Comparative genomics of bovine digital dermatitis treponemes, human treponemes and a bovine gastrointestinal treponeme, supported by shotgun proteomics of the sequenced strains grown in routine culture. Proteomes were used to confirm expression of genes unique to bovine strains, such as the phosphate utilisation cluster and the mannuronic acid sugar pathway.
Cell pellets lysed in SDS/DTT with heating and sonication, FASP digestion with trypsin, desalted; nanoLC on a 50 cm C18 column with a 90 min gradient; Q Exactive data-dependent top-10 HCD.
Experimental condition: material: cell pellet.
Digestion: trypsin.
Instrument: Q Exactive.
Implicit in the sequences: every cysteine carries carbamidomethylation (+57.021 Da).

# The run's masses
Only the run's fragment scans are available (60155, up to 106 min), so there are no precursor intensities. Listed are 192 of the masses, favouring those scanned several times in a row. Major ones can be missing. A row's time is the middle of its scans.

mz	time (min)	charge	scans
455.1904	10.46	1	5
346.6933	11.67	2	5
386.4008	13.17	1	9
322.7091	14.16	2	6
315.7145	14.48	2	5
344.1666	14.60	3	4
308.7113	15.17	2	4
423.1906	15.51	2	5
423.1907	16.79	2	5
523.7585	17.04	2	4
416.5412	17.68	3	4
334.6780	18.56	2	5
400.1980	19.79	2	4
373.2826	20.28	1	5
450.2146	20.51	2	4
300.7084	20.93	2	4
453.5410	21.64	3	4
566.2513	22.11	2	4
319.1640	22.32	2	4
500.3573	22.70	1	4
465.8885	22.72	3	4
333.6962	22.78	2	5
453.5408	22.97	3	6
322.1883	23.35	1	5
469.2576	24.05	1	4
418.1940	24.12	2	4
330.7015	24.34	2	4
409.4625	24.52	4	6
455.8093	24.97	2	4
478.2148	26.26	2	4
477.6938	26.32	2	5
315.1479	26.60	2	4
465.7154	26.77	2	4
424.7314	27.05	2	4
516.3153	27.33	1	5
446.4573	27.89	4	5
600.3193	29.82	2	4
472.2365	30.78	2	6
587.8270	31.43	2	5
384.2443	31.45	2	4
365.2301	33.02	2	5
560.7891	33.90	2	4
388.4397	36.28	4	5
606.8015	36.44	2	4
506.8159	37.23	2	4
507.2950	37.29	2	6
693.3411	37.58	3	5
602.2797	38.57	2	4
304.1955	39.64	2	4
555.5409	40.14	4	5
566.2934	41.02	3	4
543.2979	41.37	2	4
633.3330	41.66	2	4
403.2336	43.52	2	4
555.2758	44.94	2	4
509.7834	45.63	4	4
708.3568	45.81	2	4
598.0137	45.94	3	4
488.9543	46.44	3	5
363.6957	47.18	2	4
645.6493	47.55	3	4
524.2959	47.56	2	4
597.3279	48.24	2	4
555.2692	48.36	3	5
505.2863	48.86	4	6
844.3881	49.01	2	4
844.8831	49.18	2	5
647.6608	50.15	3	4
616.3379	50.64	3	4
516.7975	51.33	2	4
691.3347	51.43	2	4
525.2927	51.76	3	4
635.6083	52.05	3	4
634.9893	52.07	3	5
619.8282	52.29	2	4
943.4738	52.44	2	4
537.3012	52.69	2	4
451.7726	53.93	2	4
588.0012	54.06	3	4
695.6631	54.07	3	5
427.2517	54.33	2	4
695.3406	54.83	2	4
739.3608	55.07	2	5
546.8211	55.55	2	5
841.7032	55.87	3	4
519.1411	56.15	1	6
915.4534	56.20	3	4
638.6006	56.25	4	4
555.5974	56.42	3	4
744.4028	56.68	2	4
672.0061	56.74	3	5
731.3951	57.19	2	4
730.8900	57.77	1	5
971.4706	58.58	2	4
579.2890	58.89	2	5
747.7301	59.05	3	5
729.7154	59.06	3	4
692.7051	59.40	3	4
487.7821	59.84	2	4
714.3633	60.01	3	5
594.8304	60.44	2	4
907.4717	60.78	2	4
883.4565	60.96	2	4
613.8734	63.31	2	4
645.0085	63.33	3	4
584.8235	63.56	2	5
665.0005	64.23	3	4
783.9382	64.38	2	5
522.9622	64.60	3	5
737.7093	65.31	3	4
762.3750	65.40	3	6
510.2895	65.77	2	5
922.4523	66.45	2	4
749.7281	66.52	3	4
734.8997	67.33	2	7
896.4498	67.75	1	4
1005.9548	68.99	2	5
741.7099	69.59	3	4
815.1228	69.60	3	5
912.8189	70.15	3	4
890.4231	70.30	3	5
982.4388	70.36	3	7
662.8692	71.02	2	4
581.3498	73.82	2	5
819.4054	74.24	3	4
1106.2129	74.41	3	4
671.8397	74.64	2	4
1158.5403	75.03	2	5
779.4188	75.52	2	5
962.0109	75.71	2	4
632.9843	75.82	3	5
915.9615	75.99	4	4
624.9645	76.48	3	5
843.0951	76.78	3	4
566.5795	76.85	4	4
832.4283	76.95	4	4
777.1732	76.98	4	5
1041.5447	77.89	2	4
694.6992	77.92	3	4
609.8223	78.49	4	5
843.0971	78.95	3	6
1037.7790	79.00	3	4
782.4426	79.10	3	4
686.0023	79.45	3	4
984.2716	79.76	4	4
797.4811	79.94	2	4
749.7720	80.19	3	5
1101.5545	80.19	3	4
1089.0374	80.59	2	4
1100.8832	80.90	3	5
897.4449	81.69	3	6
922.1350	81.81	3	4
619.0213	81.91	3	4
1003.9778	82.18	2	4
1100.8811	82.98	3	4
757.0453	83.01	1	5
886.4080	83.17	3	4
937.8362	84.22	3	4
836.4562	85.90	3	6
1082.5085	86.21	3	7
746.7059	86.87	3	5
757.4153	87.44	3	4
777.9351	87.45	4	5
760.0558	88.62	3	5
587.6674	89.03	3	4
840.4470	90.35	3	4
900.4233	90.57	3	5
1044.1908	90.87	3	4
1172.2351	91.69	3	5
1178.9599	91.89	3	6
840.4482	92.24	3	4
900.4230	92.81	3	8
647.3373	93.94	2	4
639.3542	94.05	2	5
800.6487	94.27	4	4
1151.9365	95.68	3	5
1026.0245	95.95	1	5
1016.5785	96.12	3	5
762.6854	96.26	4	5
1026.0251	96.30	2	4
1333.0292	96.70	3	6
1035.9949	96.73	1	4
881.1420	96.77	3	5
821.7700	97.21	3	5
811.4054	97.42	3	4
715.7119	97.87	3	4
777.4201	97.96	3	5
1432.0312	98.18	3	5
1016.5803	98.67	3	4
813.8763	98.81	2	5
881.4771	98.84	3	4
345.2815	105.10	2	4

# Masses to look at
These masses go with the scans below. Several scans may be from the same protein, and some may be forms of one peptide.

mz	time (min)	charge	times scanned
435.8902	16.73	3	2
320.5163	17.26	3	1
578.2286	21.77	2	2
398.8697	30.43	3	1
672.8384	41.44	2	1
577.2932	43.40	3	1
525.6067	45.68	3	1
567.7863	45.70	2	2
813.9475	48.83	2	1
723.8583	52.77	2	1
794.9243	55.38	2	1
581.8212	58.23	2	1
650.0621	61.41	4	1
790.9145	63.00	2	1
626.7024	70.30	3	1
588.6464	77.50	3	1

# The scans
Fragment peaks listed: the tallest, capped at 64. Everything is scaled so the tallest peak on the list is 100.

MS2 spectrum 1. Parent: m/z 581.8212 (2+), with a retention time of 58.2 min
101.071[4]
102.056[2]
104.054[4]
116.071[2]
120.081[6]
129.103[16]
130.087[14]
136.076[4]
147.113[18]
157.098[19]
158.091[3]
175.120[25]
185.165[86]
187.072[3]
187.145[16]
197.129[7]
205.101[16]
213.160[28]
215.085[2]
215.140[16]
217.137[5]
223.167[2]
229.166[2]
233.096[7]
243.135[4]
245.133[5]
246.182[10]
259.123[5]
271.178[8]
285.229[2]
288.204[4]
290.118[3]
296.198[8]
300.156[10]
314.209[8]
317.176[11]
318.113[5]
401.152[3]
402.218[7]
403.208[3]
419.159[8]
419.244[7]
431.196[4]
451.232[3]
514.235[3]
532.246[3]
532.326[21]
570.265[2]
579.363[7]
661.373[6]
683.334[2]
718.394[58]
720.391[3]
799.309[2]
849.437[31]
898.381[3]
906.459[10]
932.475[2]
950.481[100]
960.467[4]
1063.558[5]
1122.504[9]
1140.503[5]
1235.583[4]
Potential peptides:
#1 VITMGEIMLR: high
From: Kinase, PfkB family (FUT82_03075, A0A0B7GU92, Treponema phagedenis)
Annotation: 102.056 (Imm-E) | 104.054 (Imm-M) | 158.091 (y1-NH3) | 175.120 (y1) | 185.165 (a2) | 187.072 (internal-GE) | 187.145 (internal-IT-CO) | 197.129 (internal-IT-H2O) | 205.101 (internal-TM-CO) | 213.160 (b2) | 215.085 (internal-TM-H2O) | 215.140 (internal-IT) | 217.137 (internal-IM-CO) | 233.096 (internal-TM) | 243.135 (internal-EI) | 245.133 (internal-IM) | 271.178 (y2-NH3) | 288.204 (y2) | 290.118 (internal-TMG) | 296.198 (b3-H2O) | 300.156 (internal-GEI) | 314.209 (b3) | 318.113 (internal-MGE) | 402.218 (y3-NH3) | 419.159 (internal-TMGE) | 419.244 (y3) | 431.196 (internal-MGEI) | 532.326 (y4) | 661.373 (y5) | 718.394 (y6) | 849.437 (y7) | 932.475 (y8-H2O) | 950.481 (y8) | 1063.558 (y9)

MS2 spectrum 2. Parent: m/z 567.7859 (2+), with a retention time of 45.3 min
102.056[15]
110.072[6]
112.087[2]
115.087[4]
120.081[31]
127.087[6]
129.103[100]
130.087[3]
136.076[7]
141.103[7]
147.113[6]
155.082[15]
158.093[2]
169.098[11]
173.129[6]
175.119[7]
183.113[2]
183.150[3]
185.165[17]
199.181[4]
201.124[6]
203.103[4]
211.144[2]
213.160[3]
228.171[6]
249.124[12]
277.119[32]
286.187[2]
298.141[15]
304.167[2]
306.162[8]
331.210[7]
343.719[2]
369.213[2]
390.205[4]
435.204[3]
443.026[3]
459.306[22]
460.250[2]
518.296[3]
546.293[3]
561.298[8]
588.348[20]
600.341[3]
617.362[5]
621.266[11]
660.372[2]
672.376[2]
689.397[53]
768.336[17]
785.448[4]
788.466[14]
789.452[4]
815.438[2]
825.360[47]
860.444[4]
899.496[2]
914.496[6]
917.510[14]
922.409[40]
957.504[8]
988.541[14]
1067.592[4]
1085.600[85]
Potential peptides:
#1 IVPGFGEEMR: high
From: Molybdopterin adenylyltransferase (mog, A0A0B7GRT1, Treponema phagedenis)
Annotation: 102.056 (Imm-E) | 112.087 (Imm-R-NH3) | 120.081 (Imm-F) | 158.093 (y1-NH3) | 175.119 (y1) | 185.165 (a2) | 213.160 (b2) | 306.162 (y2) | 435.204 (y3) | 621.266 (y5) | 768.336 (y6) | 825.360 (y7) | 922.409 (y8)
Likely also present: VKFELPAEVTEGVRK, charge 3, m/z 567.99; its peaks: 147.113 (y1) | 228.171 (b2) | 459.306 (y4) | 588.348 (y5) | 617.362 (b5) | 689.397 (y6) | 788.466 (y7) | 914.496 (b8) | 917.510 (y8) | 988.541 (y9) | 1085.600 (y10)

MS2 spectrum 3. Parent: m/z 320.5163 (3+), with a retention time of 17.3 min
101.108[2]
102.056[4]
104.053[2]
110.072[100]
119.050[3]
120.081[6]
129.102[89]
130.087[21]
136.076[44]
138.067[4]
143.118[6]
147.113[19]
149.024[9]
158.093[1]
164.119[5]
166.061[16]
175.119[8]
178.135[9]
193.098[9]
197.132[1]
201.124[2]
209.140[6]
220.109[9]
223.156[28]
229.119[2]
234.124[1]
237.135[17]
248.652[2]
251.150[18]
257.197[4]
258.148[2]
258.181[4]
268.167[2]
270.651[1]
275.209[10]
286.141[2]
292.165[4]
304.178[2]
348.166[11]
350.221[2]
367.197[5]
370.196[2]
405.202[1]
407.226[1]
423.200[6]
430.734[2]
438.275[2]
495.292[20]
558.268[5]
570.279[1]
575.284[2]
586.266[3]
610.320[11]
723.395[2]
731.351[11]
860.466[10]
Potential peptides:
#1 VHIDGYKK: high
From: Kinase, PfkB family (FUT82_03075, A0A0B7GU92, Treponema phagedenis)
Annotation: 101.108 (Imm-K) | 110.072 (Imm-H) | 129.102 (y1-H2O) | 130.087 (y1-NH3) | 136.076 (Imm-Y) | 147.113 (y1) | 201.124 (internal-ID-CO) | 209.140 (a2) | 223.156 (internal-HI-CO) | 229.119 (internal-ID) | 237.135 (b2) | 251.150 (internal-HI) | 257.197 (y2-H2O) | 258.181 (y2-NH3) | 275.209 (y2) | 286.141 (internal-IDG) | 292.165 (internal-YK) | 350.221 (b3) | 423.200 (internal-HIDG) | 430.734 (y7++) | 438.275 (y3) | 495.292 (y4) | 610.320 (y5) | 723.395 (y6) | 860.466 (y7)

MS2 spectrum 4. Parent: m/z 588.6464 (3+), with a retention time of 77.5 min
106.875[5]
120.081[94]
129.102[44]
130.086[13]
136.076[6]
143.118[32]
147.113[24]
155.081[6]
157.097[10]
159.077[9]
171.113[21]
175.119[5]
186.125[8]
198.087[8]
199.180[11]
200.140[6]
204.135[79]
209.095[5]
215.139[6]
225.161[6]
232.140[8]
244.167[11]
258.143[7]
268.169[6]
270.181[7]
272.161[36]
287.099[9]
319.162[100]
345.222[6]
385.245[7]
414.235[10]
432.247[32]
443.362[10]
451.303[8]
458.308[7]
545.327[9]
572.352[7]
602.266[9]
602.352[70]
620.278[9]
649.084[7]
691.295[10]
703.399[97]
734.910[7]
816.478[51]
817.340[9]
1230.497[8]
Potential peptides:
#1 VGGGDSFASGIITGLLDGK: high
From: Kinase, PfkB family (FUT82_03075, A0A0B7GU92, Treponema phagedenis)
Annotation: 120.081 (Imm-F) | 129.102 (a2) | 130.086 (y1-NH3) | 143.118 (internal-GI-CO) | 147.113 (y1) | 157.097 (b2) | 159.077 (internal-AS) | 171.113 (internal-GI) | 186.125 (a3) | 204.135 (y2) | 215.139 (internal-IT) | 258.143 (internal-SGI) | 272.161 (internal-ITG) | 287.099 (internal-GGGD) | 319.162 (y3) | 385.245 (internal-GIIT) | 414.235 (y4-H2O) | 432.247 (y4) | 545.327 (y5) | 602.266 (b7-H2O) | 602.352 (y6) | 691.295 (b8) | 703.399 (y7) | 816.478 (y8) | 817.340 (b10-H2O)

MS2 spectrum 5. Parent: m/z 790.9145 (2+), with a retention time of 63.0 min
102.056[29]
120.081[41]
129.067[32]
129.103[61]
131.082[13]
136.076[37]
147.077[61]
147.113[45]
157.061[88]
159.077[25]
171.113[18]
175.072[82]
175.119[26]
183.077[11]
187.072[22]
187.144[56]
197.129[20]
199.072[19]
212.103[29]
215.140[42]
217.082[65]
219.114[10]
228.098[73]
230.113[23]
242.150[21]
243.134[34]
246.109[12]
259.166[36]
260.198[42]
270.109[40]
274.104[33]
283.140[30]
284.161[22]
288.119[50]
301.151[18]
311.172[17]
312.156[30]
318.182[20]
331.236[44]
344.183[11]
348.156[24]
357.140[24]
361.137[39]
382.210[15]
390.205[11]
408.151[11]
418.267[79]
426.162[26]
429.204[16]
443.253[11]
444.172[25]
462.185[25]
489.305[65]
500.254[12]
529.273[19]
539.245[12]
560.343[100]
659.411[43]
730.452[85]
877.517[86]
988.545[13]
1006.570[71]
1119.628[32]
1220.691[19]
Potential peptides:
#1 SSADTLEFAVAASALK: high
From: Kinase, PfkB family (FUT82_03075, A0A0B7GU92, Treponema phagedenis)
Annotation: 102.056 (Imm-E) | 120.081 (Imm-F) | 129.103 (y1-H2O) | 131.082 (internal-SA-CO) | 147.077 (a2) | 147.113 (y1) | 157.061 (b2-H2O) | 159.077 (internal-SA) | 171.113 (internal-AV) | 175.072 (b2) | 187.072 (internal-AD) | 187.144 (internal-TL-CO) | 197.129 (internal-TL-H2O) | 199.072 (internal-DT-H2O) | 212.103 (internal-AAS-H2O) | 215.140 (internal-TL) | 217.082 (internal-DT) | 219.114 (internal-FA) | 228.098 (b3-H2O) | 230.113 (internal-AAS) | 242.150 (internal-AVA) | 243.134 (internal-LE) | 246.109 (b3) | 260.198 (y2) | 270.109 (internal-ADT-H2O) | 274.104 (internal-SAD) | 288.119 (internal-ADT) | 301.151 (internal-AASA) | 318.182 (internal-FAV) | 331.236 (y3) | 344.183 (internal-TLE) | 348.156 (internal-EFA) | 361.137 (b4) | 390.205 (internal-LEF) | 418.267 (y4) | 444.172 (b5-H2O) | 462.185 (b5) | 489.305 (y5) | 560.343 (y6) | 659.411 (y7) | 730.452 (y8) | 877.517 (y9) | 988.545 (y10-H2O) | 1220.691 (y12)

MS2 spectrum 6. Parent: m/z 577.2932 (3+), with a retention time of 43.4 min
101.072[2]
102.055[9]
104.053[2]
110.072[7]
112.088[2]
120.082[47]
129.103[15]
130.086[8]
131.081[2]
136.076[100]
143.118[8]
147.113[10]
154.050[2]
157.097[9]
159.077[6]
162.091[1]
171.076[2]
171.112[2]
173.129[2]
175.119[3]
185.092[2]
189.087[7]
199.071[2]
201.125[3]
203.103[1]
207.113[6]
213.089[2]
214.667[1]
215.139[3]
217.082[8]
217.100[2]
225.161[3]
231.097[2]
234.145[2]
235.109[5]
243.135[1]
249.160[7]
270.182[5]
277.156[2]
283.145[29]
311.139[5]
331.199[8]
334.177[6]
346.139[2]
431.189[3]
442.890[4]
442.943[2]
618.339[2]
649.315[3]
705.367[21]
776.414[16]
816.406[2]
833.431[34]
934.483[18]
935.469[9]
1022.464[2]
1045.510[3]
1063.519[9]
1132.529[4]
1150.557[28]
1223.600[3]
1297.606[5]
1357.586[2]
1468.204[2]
Potential peptides:
#1 VGIYFSETGASMRPSK: high
From: Kinase, PfkB family (FUT82_03075, A0A0B7GU92, Treponema phagedenis)
Annotation: 102.055 (Imm-E) | 104.053 (Imm-M) | 112.088 (Imm-R-NH3) | 120.082 (Imm-F) | 129.103 (a2) | 130.086 (y1-NH3) | 131.081 (internal-TG-CO) | 136.076 (Imm-Y) | 143.118 (internal-GI-CO) | 147.113 (y1) | 157.097 (b2) | 159.077 (internal-TG) | 171.112 (internal-GI) | 185.092 (internal-PS) | 189.087 (internal-SE-CO) | 199.071 (internal-SE-H2O) | 203.103 (internal-ET-CO) | 207.113 (internal-FS-CO) | 213.089 (internal-ET-H2O) | 217.082 (internal-SE) | 231.097 (internal-ET) | 234.145 (y2) | 235.109 (internal-FS) | 249.160 (internal-IY-CO) | 270.182 (b3) | 277.156 (internal-IY) | 283.145 (internal-YF-CO) | 311.139 (internal-YF) | 331.199 (y3) | 334.177 (internal-GIY) | 618.339 (y5) | 649.315 (y12++) | 705.367 (y6) | 776.414 (y7) | 816.406 (y8-NH3) | 833.431 (y8) | 934.483 (y9) | 1045.510 (y10-H2O) | 1063.519 (y10) | 1132.529 (y11-H2O) | 1150.557 (y11) | 1297.606 (y12)

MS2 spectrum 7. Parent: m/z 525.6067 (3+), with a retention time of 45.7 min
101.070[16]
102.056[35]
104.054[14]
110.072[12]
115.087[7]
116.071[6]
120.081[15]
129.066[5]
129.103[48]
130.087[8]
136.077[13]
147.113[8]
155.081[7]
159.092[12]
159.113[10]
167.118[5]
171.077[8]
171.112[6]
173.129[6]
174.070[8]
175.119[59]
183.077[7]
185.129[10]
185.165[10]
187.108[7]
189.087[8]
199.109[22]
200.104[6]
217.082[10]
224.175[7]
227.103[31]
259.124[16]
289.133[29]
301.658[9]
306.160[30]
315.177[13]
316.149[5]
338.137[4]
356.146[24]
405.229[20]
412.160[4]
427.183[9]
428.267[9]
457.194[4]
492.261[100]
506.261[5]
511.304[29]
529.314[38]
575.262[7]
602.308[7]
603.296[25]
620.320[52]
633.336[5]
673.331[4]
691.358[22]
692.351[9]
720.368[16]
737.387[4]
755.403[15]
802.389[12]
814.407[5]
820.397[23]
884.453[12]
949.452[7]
Potential peptides:
#1 KLWTPEEAQSVMR: high
From: Kinase, PfkB family (FUT82_03075, A0A0B7GU92, Treponema phagedenis)
Annotation: 101.070 (Imm-Q) | 102.056 (Imm-E) | 104.054 (Imm-M) | 159.092 (Imm-W) | 159.113 (internal-SV-CO) | 171.112 (internal-TP-CO) | 175.119 (y1) | 187.108 (internal-SV) | 199.109 (internal-TP) | 200.104 (internal-AQ) | 224.175 (b2-H2O) | 227.103 (internal-PE) | 289.133 (y2-NH3) | 301.658 (y5-H2O++) | 306.160 (y2) | 338.137 (internal-PEE-H2O) | 356.146 (internal-PEE) | 405.229 (y3) | 427.183 (internal-PEEA) | 428.267 (b3) | 457.194 (internal-TPEE) | 492.261 (y4) | 511.304 (b4-H2O) | 529.314 (b4) | 602.308 (y5-H2O) | 603.296 (y5-NH3) | 620.320 (y5) | 691.358 (y6) | 755.403 (b6) | 802.389 (y7-H2O) | 820.397 (y7) | 884.453 (b7)

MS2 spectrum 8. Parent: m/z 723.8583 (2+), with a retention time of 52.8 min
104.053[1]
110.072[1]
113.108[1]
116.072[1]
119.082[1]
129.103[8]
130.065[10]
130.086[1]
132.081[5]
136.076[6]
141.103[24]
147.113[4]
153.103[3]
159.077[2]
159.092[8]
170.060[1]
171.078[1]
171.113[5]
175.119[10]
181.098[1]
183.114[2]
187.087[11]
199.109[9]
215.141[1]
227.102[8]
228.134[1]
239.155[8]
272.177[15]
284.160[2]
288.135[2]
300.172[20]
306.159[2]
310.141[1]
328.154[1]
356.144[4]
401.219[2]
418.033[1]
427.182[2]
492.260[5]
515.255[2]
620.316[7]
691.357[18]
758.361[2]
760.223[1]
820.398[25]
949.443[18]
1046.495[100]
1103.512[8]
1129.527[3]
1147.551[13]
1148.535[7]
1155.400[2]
Compared with scan 7, the neutral mass is about 128.10 Da lighter. The peaks in common include that scan's y1, y2, y4, y5, y6 and y7. Shifted by that mass: that scan's b3 to 300.172 (b2 here), b4 to 401.219 (b3 here).
Potential peptides:
#1 LWTPEEAQSVMR: high
From: Kinase, PfkB family (FUT82_03075, A0A0B7GU92, Treponema phagedenis)
Annotation: 104.053 (Imm-M) | 159.092 (Imm-W) | 171.113 (internal-TP-CO) | 175.119 (y1) | 181.098 (internal-TP-H2O) | 199.109 (internal-TP) | 227.102 (internal-PE) | 272.177 (a2) | 288.135 (internal-WT) | 300.172 (b2) | 306.159 (y2) | 356.144 (internal-PEE) | 401.219 (b3) | 427.182 (internal-PEEA) | 492.260 (y4) | 620.316 (y5) | 691.357 (y6) | 820.398 (y7) | 949.443 (y8) | 1046.495 (y9) | 1129.527 (y10-H2O) | 1147.551 (y10)

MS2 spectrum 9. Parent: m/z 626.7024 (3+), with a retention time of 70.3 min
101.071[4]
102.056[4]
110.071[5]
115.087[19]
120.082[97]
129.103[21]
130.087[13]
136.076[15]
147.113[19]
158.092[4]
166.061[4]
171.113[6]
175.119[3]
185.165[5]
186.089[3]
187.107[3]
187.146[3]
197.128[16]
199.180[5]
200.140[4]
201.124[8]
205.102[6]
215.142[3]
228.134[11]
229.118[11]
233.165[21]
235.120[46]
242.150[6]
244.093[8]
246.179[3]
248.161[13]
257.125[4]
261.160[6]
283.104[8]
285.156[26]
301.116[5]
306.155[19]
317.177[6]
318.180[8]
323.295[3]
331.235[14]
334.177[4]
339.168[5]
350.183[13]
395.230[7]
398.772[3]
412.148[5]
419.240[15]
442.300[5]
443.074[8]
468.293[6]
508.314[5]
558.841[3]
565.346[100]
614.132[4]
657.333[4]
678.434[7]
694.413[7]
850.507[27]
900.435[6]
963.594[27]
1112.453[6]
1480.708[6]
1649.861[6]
Potential peptides:
#1 AAVENLGFIITAIPHALK: fairly high
From: Molybdopterin adenylyltransferase (mog, A0A0B7GRT1, Treponema phagedenis)
Annotation: 102.056 (Imm-E) | 110.071 (Imm-H) | 115.087 (a2) | 120.082 (Imm-F) | 129.103 (y1-H2O) | 130.087 (y1-NH3) | 147.113 (y1) | 171.113 (internal-AV) | 200.140 (internal-NL-CO) | 201.124 (internal-VE-CO) | 228.134 (internal-NL) | 229.118 (internal-VE) | 233.165 (internal-FI-CO) | 235.120 (internal-PH) | 242.150 (b3) | 244.093 (internal-EN) | 261.160 (internal-FI) | 285.156 (internal-NLG) | 306.155 (internal-PHA) | 318.180 (internal-LGF) | 331.235 (y3) | 419.240 (internal-AIPH) | 468.293 (y4) | 565.346 (y5) | 678.434 (y6) | 850.507 (y8) | 963.594 (y9)

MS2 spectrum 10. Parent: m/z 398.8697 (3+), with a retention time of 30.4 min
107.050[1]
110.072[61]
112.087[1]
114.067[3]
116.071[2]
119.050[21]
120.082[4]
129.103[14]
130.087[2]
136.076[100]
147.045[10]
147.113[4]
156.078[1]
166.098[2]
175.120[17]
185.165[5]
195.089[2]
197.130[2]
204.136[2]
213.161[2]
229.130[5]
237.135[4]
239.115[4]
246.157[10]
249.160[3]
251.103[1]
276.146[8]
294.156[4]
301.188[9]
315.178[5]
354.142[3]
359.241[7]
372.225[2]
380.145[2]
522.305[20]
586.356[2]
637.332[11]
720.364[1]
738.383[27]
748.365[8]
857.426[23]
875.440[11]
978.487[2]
Potential peptides:
#1 YGVHTDYIAR: high
From: Kinase, PfkB family (FUT82_03075, A0A0B7GU92, Treponema phagedenis)
Annotation: 110.072 (Imm-H) | 112.087 (Imm-R-NH3) | 136.076 (Imm-Y) | 175.120 (y1) | 229.130 (y2-NH3) | 237.135 (internal-VH) | 239.115 (internal-HT) | 246.157 (y2) | 294.156 (internal-GVH) | 354.142 (internal-HTD) | 359.241 (y3) | 380.145 (internal-TDY) | 522.305 (y4) | 637.332 (y5) | 720.364 (y6-H2O) | 738.383 (y6) | 857.426 (y7-H2O) | 875.440 (y7)

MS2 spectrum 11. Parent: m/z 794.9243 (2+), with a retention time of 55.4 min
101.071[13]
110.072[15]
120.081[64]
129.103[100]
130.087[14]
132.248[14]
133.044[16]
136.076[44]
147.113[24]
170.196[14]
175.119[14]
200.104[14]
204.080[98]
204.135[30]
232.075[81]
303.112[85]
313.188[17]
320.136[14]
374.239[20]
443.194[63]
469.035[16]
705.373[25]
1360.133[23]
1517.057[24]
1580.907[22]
Potential peptides:
#1 CAAQLLLNTTEGIGK: fairly high
From: Type-4 uracil-DNA glycosylase (FUT82_09590, A0A0B7GY91, Treponema phagedenis)
Annotation: 101.071 (Imm-Q) | 129.103 (y1-H2O) | 130.087 (y1-NH3) | 133.044 (a1) | 147.113 (y1) | 200.104 (internal-AQ) | 204.080 (a2) | 204.135 (y2) | 232.075 (b2) | 303.112 (b3) | 313.188 (internal-AQL) | 374.239 (y4) | 705.373 (y7)

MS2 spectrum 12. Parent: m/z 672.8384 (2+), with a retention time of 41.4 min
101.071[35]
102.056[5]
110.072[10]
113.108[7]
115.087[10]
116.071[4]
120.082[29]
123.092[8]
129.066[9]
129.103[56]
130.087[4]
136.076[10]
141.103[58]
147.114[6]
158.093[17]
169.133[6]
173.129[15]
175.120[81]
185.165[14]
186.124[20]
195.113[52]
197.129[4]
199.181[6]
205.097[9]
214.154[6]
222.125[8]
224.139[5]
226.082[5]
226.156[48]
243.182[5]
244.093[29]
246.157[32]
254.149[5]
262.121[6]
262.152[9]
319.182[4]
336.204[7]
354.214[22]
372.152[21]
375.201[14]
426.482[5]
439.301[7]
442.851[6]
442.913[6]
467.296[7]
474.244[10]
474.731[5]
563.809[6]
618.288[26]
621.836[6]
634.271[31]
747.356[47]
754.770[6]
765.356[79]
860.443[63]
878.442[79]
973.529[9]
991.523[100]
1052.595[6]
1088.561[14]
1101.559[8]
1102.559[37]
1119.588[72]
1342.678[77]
Potential peptides:
#1 GAQDIIICGAGGGR: high
From: Thiamine diphosphokinase (FUT82_06910, A0A0B7H2D4, Treponema phagedenis)
Annotation: 101.071 (a2) | 129.066 (b2) | 158.093 (y1-NH3) | 175.120 (y1) | 372.152 (b4) | 474.244 (y6) | 634.271 (y7) | 747.356 (y8) | 860.443 (y9) | 973.529 (y10) | 1088.561 (y11)

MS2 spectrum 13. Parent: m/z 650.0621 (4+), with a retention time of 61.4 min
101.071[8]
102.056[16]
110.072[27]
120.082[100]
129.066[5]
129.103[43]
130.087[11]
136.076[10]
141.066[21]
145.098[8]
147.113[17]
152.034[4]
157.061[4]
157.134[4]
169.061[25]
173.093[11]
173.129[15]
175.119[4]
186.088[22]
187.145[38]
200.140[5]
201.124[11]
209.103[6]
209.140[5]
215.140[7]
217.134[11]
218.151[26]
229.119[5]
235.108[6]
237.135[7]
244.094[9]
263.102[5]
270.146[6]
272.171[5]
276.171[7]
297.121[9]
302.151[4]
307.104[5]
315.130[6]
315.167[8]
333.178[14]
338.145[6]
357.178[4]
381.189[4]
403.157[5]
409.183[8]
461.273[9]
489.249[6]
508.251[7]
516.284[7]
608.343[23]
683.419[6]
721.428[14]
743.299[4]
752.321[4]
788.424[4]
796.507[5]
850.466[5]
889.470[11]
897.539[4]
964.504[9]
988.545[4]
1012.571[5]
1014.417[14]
Potential peptides:
#1 ANSSIAEAHVEDFDFNEIFKDAK: fairly high
From: Kinase, PfkB family (FUT82_03075, A0A0B7GU92, Treponema phagedenis)
Annotation: 102.056 (Imm-E) | 110.072 (Imm-H) | 120.082 (Imm-F) | 129.103 (y1-H2O) | 130.087 (y1-NH3) | 147.113 (y1) | 169.061 (b2-NH3) | 186.088 (b2) | 200.140 (y2-H2O) | 201.124 (y2-NH3) | 209.103 (internal-AH) | 209.140 (internal-HV-CO) | 218.151 (y2) | 229.119 (internal-VE) | 235.108 (internal-DF-CO) | 237.135 (internal-HV) | 244.094 (internal-NE) | 263.102 (internal-DF) | 276.171 (internal-FK) | 315.167 (y3-H2O) | 333.178 (y3) | 338.145 (internal-EAH) | 357.178 (internal-NEI) | 409.183 (internal-AEAH) | 461.273 (y4) | 608.343 (y5) | 721.428 (y6) | 850.466 (y7) | 964.504 (y8)
Likely also present: TLPFGTLVEVTNLDNGKK, charge 3, m/z 649.36; its peaks: 215.140 (b2) | 516.284 (b5) | 788.424 (y7) | 889.470 (y8) | 988.545 (y9)

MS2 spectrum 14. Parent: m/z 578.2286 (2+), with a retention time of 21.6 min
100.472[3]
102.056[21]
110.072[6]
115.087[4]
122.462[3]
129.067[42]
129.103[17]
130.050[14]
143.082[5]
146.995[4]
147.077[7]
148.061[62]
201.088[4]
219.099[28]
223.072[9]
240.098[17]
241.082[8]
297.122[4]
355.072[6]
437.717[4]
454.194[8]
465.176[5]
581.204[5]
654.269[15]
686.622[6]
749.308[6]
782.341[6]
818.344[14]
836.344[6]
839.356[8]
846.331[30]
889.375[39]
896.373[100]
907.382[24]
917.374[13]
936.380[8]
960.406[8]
Potential peptides: no peptide assigned

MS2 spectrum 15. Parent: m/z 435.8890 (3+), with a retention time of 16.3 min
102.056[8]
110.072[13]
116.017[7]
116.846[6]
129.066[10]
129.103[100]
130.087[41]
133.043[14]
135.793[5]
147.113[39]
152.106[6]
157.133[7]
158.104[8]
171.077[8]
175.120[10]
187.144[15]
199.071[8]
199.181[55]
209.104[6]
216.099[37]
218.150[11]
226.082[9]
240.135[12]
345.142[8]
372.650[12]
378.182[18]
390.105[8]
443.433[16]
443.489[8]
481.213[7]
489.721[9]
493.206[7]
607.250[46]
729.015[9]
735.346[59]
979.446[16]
Potential peptides:
#1 ILTNEKNDCAK: high
From: Molybdopterin adenylyltransferase (mog, A0A0B7GRT1, Treponema phagedenis)
Annotation: 102.056 (Imm-E) | 129.103 (y1-H2O) | 130.087 (y1-NH3) | 133.043 (Imm-C(cam)) | 147.113 (y1) | 199.181 (a2) | 216.099 (internal-TN) | 218.150 (y2) | 345.142 (internal-TNE) | 378.182 (y3) | 390.105 (internal-NDC) | 489.721 (y8++) | 493.206 (y4) | 607.250 (y5) | 735.346 (y6)

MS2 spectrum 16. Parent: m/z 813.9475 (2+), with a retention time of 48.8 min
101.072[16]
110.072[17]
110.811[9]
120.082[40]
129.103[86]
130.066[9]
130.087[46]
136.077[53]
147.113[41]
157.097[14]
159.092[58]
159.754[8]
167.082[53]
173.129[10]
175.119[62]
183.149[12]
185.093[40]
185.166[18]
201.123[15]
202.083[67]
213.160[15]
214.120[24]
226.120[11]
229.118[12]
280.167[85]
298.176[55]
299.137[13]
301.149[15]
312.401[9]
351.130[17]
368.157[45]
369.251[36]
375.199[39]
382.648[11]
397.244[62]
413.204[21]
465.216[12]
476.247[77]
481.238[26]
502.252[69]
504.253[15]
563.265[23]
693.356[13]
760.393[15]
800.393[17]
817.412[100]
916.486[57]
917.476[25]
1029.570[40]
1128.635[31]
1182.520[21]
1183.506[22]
Potential peptides:
#1 SNPSLVIVGNGITGGNK: high
From: Glycosyltransferase (FUT82_16500, A0A0B7GV18, Treponema phagedenis)
Annotation: 129.103 (y1-H2O) | 130.087 (y1-NH3) | 147.113 (y1) | 202.083 (b2) | 280.167 (internal-PSL-H2O) | 298.176 (internal-PSL) | 299.137 (b3) | 301.149 (y3-NH3) | 368.157 (b4-H2O) | 369.251 (internal-VIVG) | 375.199 (y4) | 397.244 (internal-PSLV) | 476.247 (y5) | 481.238 (b5-H2O) | 760.393 (y8) | 800.393 (y9-NH3) | 817.412 (y9) | 916.486 (y10) | 1029.570 (y11) | 1128.635 (y12)

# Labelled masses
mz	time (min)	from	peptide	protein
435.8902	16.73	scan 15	ILTNEKNDCAK	mog
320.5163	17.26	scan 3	VHIDGYKK	Kinase, PfkB family (A0A0B7GU92)
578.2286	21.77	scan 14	unknown	-
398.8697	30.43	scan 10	YGVHTDYIAR	Kinase, PfkB family (A0A0B7GU92)
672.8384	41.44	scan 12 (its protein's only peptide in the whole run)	GAQDIIICGAGGGR	Thiamine diphosphokinase (A0A0B7H2D4) (rests on one peptide)
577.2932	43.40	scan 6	VGIYFSETGASMRPSK	Kinase, PfkB family (A0A0B7GU92)
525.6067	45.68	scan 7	KLWTPEEAQSVMR	Kinase, PfkB family (A0A0B7GU92)
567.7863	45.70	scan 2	IVPGFGEEMR	mog
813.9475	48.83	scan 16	SNPSLVIVGNGITGGNK	Glycosyltransferase (A0A0B7GV18)
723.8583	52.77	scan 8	LWTPEEAQSVMR	Kinase, PfkB family (A0A0B7GU92)
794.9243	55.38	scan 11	CAAQLLLNTTEGIGK	Type-4 uracil-DNA glycosylase (A0A0B7GY91)
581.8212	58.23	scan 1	VITMGEIMLR	Kinase, PfkB family (A0A0B7GU92)
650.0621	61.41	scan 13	ANSSIAEAHVEDFDFNEIFKDAK	Kinase, PfkB family (A0A0B7GU92)
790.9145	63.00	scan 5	SSADTLEFAVAASALK	Kinase, PfkB family (A0A0B7GU92)
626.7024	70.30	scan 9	AAVENLGFIITAIPHALK	mog
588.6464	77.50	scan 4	VGGGDSFASGIITGLLDGK	Kinase, PfkB family (A0A0B7GU92)

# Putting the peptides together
- Scans 1, 3, 4, 5, 6, 7, 8, 10 and 13: 9 peptides of Kinase, PfkB family (FUT82_03075, A0A0B7GU92, Treponema phagedenis). These scans cover residues 5-14, 73-82, 87-102, 108-130, 172-184, 218-225 and 278-312 of its 341 residues.
- Scans 2, 9 and 15: 3 peptides of Molybdopterin adenylyltransferase (mog, A0A0B7GRT1, Treponema phagedenis). These scans cover residues 91-100 and 134-162 of its 167 residues.